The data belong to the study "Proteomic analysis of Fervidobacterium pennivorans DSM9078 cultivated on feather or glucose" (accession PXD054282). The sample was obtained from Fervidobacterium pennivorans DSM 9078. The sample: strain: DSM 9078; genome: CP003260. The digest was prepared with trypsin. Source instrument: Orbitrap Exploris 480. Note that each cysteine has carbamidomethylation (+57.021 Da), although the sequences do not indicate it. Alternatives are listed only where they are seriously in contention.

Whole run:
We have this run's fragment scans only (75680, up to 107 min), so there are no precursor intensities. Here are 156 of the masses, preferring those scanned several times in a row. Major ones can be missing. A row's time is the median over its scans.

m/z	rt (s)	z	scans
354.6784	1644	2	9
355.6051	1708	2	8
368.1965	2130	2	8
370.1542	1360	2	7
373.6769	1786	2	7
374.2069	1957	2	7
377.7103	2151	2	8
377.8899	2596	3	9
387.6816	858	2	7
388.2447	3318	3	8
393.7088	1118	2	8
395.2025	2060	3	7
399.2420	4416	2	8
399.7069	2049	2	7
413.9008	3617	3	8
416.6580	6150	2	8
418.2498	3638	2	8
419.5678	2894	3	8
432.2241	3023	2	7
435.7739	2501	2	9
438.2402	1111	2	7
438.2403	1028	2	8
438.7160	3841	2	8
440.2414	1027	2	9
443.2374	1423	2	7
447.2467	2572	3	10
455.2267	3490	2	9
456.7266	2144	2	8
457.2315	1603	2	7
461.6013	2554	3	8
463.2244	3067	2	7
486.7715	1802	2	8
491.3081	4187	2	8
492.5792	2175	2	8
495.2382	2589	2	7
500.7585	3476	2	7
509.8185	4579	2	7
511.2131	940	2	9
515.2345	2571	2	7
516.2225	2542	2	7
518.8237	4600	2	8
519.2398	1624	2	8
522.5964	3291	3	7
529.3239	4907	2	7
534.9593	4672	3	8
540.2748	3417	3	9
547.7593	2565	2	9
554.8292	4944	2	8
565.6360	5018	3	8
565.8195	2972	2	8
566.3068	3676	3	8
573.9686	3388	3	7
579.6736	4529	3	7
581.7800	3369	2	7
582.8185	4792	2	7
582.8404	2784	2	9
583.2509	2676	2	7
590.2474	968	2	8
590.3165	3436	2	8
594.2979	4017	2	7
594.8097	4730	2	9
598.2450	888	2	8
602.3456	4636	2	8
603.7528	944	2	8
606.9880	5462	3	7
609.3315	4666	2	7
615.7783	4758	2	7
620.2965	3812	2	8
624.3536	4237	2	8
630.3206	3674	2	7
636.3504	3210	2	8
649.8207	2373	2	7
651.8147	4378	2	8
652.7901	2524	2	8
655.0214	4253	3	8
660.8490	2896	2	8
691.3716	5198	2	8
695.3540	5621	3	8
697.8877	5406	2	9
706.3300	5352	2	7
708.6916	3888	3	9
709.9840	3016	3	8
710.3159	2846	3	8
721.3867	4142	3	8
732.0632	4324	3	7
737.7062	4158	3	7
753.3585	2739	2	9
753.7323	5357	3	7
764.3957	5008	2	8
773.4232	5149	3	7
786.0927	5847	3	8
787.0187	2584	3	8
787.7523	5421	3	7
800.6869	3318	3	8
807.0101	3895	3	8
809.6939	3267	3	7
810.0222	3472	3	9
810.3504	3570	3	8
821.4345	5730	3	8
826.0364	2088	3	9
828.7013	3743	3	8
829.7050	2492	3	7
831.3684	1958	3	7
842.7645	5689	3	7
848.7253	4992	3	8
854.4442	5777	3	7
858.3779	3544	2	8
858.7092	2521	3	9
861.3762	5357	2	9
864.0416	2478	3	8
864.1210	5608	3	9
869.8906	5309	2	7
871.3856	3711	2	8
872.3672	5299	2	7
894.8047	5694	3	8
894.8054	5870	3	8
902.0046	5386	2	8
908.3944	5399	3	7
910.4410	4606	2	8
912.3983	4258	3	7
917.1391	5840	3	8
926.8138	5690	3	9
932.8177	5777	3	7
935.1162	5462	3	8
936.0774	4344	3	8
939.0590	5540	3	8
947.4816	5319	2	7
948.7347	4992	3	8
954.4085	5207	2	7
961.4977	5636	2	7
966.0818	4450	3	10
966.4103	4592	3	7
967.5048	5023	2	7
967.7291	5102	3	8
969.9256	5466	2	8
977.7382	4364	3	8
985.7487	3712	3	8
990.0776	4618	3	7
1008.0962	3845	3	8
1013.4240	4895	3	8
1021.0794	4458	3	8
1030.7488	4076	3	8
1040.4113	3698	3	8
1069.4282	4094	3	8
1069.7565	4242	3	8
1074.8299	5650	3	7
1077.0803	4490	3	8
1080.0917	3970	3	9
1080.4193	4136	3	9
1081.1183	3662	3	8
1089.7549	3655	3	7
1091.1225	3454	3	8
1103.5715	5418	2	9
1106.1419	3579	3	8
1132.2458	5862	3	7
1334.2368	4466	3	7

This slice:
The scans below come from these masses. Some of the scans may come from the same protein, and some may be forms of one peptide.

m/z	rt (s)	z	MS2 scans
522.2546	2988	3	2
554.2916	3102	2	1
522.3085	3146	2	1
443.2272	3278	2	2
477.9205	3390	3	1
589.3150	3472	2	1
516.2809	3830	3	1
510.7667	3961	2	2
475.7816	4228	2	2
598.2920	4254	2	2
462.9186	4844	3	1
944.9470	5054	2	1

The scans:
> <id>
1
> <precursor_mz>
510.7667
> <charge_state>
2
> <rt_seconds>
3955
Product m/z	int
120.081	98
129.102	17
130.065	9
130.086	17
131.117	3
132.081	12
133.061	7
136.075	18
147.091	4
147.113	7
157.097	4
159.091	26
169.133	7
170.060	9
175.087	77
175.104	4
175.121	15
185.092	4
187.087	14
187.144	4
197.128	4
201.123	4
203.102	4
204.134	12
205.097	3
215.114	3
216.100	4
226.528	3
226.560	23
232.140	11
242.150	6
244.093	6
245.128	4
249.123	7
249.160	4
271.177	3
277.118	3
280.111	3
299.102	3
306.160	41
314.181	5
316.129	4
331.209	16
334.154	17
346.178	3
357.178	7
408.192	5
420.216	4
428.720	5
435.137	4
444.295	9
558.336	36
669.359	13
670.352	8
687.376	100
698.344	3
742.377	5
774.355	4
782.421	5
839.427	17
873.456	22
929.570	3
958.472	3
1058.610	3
Top candidate: FWENIVGR
Estimated confidence: 99%
Fragment assignments: F immonium (120.081) | internal VG-CO (129.102) | internal VG (157.097) | W immonium (159.091) | y1 (175.121) | y2-NH3 (215.114) | y2 (232.140) | internal EN (244.093) | a2 (306.160) | y3-NH3 (314.181) | internal WE (316.129) | y3 (331.209) | b2 (334.154) | internal ENI (357.178) | y7-NH3++ (428.720) | y4 (444.295) | y5 (558.336) | y6-H2O (669.359) | y6-NH3 (670.352) | y6 (687.376) | y7 (873.456)

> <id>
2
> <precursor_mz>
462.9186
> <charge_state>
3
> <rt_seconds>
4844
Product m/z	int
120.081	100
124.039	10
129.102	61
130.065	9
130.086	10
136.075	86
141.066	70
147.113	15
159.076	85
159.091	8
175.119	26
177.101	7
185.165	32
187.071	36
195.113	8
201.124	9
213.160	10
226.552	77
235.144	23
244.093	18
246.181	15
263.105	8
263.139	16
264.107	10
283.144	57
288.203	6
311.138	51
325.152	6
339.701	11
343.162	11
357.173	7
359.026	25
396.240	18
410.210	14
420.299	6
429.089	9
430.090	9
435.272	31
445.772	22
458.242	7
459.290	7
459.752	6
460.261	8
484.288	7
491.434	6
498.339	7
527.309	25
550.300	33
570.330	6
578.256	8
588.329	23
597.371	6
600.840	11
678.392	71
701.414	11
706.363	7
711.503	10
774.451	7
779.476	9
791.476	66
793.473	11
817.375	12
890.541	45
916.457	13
Top candidate: GEFYVIKDFLR
Estimated confidence: 99%
Fragment assignments: F immonium (120.081) | Y immonium (136.075) | a2 (159.076) | y1 (175.119) | internal VI-CO (185.165) | b2 (187.071) | internal VI (213.160) | internal YV-CO (235.144) | internal YV (263.139) | internal FY-CO (283.144) | y2 (288.203) | internal FY (311.138) | y5++ (339.701) | y6++ (396.240) | internal FYV (410.210) | y3 (435.272) | y7++ (445.772) | y8++ (527.309) | y4 (550.300) | b5-H2O (578.256) | y9++ (600.840) | y5 (678.392) | y6-NH3 (774.451) | y6 (791.476) | y7 (890.541)

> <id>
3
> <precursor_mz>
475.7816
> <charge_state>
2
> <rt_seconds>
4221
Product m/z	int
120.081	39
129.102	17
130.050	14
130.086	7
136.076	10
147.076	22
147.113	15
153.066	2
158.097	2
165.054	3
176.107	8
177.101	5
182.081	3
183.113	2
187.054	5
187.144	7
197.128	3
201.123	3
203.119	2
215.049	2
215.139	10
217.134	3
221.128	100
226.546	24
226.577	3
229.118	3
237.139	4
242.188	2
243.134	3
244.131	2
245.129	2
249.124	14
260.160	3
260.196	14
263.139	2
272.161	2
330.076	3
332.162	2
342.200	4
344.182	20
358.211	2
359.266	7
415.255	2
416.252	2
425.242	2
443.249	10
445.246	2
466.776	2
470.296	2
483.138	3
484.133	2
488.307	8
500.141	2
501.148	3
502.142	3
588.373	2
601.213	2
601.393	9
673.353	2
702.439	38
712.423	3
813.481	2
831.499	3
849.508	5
Top candidate: TFTLEVLK
Estimated confidence: 99%
Fragment assignments: F immonium (120.081) | y1-H2O (129.102) | y1-NH3 (130.086) | y1 (147.113) | internal TL-CO (187.144) | internal TL-H2O (197.128) | internal EV-CO (201.123) | internal TL (215.139) | a2 (221.128) | internal EV (229.118) | y2-H2O (242.188) | internal LE (243.134) | b2 (249.124) | y2 (260.196) | b3-H2O (332.162) | internal LEV (342.200) | internal TLE (344.182) | y3 (359.266) | y7-H2O++ (416.252) | internal TLEV (443.249) | b4-H2O (445.246) | precursor-H2O++ (466.776) | y4-H2O (470.296) | y4 (488.307) | y5 (601.393) | b6-H2O (673.353) | y6 (702.439) | y7-H2O (831.499) | y7 (849.508)

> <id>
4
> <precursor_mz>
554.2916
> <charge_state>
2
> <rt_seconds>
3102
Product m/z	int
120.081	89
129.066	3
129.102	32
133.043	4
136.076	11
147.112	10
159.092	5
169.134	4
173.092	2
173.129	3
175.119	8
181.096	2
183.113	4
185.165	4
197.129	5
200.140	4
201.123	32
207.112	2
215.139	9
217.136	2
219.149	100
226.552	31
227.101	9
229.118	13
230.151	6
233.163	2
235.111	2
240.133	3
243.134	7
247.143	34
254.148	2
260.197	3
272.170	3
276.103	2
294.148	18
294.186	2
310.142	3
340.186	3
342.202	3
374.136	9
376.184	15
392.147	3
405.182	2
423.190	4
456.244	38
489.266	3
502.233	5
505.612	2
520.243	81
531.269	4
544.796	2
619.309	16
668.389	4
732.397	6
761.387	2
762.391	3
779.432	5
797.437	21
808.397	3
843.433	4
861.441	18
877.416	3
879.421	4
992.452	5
Top candidate: FVEIVPEM(ox)K
Estimated confidence: 99%
Fragment assignments: F immonium (120.081) | y1-H2O (129.102) | y1 (147.112) | internal VP-CO (169.134) | internal VP (197.129) | internal VE-CO (201.123) | internal EI-CO (215.139) | a2 (219.149) | internal PE (227.101) | internal VE (229.118) | y2-CH4SO (230.151) | internal EI (243.134) | b2 (247.143) | y2 (294.148) | internal VEI (342.202) | internal PEM(ox) (374.136) | b3 (376.184) | y3-H2O (405.182) | y3 (423.190) | y4-CH4SO (456.244) | b4 (489.266) | y4-H2O (502.233) | y4 (520.243) | y5 (619.309) | y6 (732.397) | y7-CH4SO (797.437) | y7-H2O (843.433) | y7 (861.441)

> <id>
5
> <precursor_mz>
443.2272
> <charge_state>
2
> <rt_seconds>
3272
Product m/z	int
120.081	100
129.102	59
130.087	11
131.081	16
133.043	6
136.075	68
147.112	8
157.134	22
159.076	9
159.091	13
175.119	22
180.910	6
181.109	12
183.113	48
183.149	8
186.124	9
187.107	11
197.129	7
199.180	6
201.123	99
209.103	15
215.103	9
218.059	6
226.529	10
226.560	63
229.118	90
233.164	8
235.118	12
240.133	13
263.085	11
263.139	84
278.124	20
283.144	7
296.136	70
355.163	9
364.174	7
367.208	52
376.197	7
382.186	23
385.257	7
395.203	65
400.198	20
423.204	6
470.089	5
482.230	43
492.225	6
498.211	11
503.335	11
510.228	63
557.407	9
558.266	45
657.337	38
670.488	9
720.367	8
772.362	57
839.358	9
Top candidate: LDVSAHPF
Estimated confidence: 99%
Fragment assignments: F immonium (120.081) | a2 (201.123) | b2 (229.118) | y2 (263.139) | internal SAH-H2O (278.124) | internal SAH (296.136) | y3-H2O (382.186) | internal VSAH (395.203) | y3 (400.198) | y5 (558.266) | y6 (657.337) | b7 (720.367) | y7 (772.362)

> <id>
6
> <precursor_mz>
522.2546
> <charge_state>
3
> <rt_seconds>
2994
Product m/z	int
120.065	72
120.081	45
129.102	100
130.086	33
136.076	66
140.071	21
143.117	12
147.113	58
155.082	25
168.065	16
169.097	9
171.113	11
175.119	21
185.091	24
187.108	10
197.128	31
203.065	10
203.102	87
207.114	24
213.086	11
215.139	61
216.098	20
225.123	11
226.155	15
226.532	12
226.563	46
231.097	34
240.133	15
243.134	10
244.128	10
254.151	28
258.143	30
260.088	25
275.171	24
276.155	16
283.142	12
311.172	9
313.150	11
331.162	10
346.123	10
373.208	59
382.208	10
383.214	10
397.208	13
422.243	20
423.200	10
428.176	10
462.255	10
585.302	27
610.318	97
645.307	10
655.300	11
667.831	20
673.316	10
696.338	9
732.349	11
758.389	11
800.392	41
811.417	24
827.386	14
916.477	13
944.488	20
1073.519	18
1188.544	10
Top candidate: TEDPFDREISVEK
Estimated confidence: 99%
Fragment assignments: F immonium (120.081) | y1-H2O (129.102) | y1-NH3 (130.086) | y1 (147.113) | a2 (203.102) | b2-H2O (213.086) | b2 (231.097) | y2-H2O (258.143) | y2 (276.155) | b3 (346.123) | y4 (462.255) | y10++ (610.318) | b11++ (645.307) | y11++ (667.831) | y12++ (732.349)

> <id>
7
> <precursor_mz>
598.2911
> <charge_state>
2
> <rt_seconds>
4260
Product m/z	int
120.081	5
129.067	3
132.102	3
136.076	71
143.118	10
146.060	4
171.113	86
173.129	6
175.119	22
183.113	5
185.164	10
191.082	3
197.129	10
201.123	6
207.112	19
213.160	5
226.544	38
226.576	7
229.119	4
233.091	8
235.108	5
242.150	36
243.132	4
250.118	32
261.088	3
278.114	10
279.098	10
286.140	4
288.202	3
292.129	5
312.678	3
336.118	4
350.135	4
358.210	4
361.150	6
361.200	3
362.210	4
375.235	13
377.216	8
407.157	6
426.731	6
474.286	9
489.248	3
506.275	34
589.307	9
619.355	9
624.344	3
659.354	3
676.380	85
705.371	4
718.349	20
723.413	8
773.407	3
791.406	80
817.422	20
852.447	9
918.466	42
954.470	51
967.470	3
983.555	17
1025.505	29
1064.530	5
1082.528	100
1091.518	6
Top candidate: NYTVEDIWR
Estimated confidence: 99%
Fragment assignments: Y immonium (136.076) | y1 (175.119) | a2 (250.118) | b2-NH3 (261.088) | b2 (278.114) | b3-H2O (361.150) | y2 (361.200) | y3 (474.286) | y4 (589.307) | y5 (718.349) | y6 (817.422) | y7 (918.466)
Likely co-fragmented peptide: IGAYDGIMSLR/2 at m/z 598.31, with b2 (171.113) | b3 (242.150) | y2 (288.202) | y3 (375.235) | y4 (506.275) | y6 (676.380) | y7 (791.406) | y8 (954.470) | y9 (1025.505) | y10 (1082.528)

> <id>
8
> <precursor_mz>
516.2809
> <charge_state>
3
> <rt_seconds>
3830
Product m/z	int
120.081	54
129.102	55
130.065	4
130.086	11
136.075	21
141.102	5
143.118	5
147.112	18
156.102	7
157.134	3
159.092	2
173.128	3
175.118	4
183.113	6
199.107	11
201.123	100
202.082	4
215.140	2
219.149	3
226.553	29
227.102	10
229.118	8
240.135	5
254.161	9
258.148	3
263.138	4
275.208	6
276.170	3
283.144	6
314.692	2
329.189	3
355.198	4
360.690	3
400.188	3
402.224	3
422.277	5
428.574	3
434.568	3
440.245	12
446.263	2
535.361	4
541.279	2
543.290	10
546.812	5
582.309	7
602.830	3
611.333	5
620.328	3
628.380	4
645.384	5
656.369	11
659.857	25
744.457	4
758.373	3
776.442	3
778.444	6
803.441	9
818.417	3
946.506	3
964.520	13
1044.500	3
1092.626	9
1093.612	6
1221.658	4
Top candidate: DIPEKWNELFKK
Estimated confidence: 99%
Fragment assignments: F immonium (120.081) | y1-H2O (129.102) | y1-NH3 (130.086) | y1 (147.112) | W immonium (159.092) | internal PE-CO (199.107) | a2 (201.123) | internal PE (227.102) | b2 (229.118) | y2 (275.208) | internal FK (276.170) | internal PEK (355.198) | y3 (422.277) | y10+++ (440.245) | y4 (535.361) | internal PEKW (541.279) | y8++ (546.812) | y9-NH3++ (602.830) | y9++ (611.333) | y10++ (659.857) | y6 (778.444) | y7-H2O (946.506) | y7 (964.520) | y8 (1092.626) | y9 (1221.658)

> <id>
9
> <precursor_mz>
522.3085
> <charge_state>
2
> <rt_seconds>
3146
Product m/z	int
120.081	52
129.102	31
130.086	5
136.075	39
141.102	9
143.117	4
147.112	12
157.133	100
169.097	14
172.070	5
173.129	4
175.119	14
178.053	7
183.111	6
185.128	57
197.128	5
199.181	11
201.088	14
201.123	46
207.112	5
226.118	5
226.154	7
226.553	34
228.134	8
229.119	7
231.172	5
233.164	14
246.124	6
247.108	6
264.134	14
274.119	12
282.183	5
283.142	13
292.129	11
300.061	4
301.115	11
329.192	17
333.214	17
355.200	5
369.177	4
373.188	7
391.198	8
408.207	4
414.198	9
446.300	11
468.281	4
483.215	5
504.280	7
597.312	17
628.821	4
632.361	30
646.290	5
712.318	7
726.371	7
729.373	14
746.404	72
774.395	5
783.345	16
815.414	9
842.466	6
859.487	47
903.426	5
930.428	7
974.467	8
Top candidate: ALINGELSVK
Estimated confidence: 99%
Fragment assignments: y1-H2O (129.102) | y1-NH3 (130.086) | y1 (147.112) | a2 (157.133) | b2 (185.128) | internal NGE (301.115) | y3 (333.214) | internal INGE (414.198) | y4 (446.300) | y6 (632.361) | y7-NH3 (729.373) | y7 (746.404) | y8-NH3 (842.466) | y8 (859.487)

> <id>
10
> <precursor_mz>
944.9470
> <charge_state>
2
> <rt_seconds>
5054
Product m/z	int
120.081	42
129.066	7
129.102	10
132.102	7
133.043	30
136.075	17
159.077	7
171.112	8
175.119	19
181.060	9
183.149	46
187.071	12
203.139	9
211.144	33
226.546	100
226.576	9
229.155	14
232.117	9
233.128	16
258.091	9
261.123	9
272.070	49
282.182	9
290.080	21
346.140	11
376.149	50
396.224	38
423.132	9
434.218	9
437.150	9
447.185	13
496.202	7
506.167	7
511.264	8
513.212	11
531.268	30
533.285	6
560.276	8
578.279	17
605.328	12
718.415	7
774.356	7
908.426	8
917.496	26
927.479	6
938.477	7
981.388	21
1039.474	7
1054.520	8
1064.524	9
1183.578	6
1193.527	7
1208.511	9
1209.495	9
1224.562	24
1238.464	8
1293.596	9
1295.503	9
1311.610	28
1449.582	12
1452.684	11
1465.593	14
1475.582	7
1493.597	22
Top candidate: KYAEILGYDEEPYDAL
Estimated confidence: 85%
Fragment assignments: y1 (132.102) | Y immonium (136.075) | y2 (203.139) | y5-H2O (560.276) | y5 (578.279) | b5 (605.328) | b6 (718.415) | b11-H2O (1293.596) | b11 (1311.610)

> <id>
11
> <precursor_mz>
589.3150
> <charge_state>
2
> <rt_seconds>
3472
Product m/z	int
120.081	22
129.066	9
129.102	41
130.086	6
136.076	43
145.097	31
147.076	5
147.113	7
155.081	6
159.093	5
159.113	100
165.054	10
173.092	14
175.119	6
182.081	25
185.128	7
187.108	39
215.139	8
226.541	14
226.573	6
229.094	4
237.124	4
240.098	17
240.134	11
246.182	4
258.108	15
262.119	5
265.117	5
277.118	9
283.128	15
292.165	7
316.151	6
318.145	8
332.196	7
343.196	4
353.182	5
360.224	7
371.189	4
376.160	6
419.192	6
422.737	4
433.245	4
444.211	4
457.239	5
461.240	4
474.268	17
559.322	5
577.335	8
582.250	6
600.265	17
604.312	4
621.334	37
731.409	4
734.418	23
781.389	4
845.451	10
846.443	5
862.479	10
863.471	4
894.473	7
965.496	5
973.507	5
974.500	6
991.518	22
Top candidate: SVEQIFNNVK
Estimated confidence: 99%
Fragment assignments: F immonium (120.081) | y1-H2O (129.102) | y1-NH3 (130.086) | y1 (147.113) | a2 (159.113) | b2 (187.108) | internal NN (229.094) | internal EQ-H2O (240.098) | y2 (246.182) | internal EQ (258.108) | internal FN (262.119) | b3 (316.151) | y3-NH3 (343.196) | y3 (360.224) | internal FNN (376.160) | b4 (444.211) | y4-NH3 (457.239) | y4 (474.268) | y5-NH3 (604.312) | y5 (621.334) | y6 (734.418) | y7-NH3 (845.451) | y7 (862.479) | y8-H2O (973.507) | y8-NH3 (974.500) | y8 (991.518)

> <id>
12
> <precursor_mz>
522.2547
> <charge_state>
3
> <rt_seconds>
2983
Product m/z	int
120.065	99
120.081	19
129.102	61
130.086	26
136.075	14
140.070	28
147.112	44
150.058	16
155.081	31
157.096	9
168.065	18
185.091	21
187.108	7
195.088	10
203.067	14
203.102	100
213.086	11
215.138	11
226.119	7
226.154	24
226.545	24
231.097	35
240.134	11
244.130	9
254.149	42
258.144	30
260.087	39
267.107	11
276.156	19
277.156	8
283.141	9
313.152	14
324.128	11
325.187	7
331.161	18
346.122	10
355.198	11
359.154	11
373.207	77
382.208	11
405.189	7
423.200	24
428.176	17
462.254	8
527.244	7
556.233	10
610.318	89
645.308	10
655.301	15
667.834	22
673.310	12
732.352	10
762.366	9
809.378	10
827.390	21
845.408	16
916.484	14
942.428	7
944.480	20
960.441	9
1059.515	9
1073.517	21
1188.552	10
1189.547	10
Same precursor as scan 6 and at about the same time. Shared peaks include scan 6's b3, b11++, y1, y2, y4, y10++, y11++ and y12++.
Top candidate: TEDPFDREISVEK
Estimated confidence: 99%
Fragment assignments: F immonium (120.081) | y1-H2O (129.102) | y1-NH3 (130.086) | y1 (147.112) | a2 (203.102) | b2-H2O (213.086) | b2 (231.097) | y2-H2O (258.144) | y2 (276.156) | b3 (346.122) | y4 (462.254) | y10++ (610.318) | b11++ (645.308) | y11++ (667.834) | y12++ (732.352)

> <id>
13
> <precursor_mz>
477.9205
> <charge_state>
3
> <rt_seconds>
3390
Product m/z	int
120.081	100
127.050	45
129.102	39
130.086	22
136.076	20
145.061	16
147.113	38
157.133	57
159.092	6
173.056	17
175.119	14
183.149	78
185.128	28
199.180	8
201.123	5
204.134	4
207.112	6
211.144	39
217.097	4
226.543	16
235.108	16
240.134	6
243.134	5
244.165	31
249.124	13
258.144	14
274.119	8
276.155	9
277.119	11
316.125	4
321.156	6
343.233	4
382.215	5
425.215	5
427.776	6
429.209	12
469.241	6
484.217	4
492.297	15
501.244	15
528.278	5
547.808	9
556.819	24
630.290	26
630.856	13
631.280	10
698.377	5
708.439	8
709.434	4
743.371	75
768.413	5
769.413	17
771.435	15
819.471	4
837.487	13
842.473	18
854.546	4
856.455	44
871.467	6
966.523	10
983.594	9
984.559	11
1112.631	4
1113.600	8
Top candidate: GDFEEVRPLLEK
Estimated confidence: 99%
Fragment assignments: F immonium (120.081) | y1-H2O (129.102) | y1-NH3 (130.086) | a2 (145.061) | y1 (147.113) | b2 (173.056) | y2-H2O (258.144) | y2 (276.155) | y7++ (427.776) | y8++ (492.297) | y9++ (556.819) | y7 (854.546) | y8 (983.594) | y9 (1112.631)

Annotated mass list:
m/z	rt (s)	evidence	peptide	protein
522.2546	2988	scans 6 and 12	TEDPFDREISVEK	Metal-dependent carboxypeptidase (H9UBT5)
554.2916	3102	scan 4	FVEIVPEM(ox)K	Metal-dependent carboxypeptidase (H9UBT5)
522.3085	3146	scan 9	ALINGELSVK	Metal-dependent carboxypeptidase (H9UBT5)
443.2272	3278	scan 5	LDVSAHPF	Metal-dependent carboxypeptidase (H9UBT5)
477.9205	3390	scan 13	GDFEEVRPLLEK	Metal-dependent carboxypeptidase (H9UBT5)
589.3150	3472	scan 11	SVEQIFNNVK	Metal-dependent carboxypeptidase (H9UBT5)
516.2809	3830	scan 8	DIPEKWNELFKK	Metal-dependent carboxypeptidase (H9UBT5)
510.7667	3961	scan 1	FWENIVGR	Metal-dependent carboxypeptidase (H9UBT5)
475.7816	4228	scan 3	TFTLEVLK	Metal-dependent carboxypeptidase (H9UBT5)
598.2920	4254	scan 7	NYTVEDIWR	Metal-dependent carboxypeptidase (H9UBT5)
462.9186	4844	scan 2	GEFYVIKDFLR	Metal-dependent carboxypeptidase (H9UBT5)
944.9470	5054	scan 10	KYAEILGYDEEPYDAL	Metal-dependent carboxypeptidase (H9UBT5)

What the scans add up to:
- Scans 1, 2, 3, 4, 5, 6, 7, 8, 9, 10, 11, 12 and 13: 12 peptides of Metal-dependent carboxypeptidase (Ferpe_0864, H9UBT5). These scans cover residues 114-125, 132-147, 159-176, 184-196, 217-224, 288-295, 307-324, 356-377 and 434-444 of its 489 residues.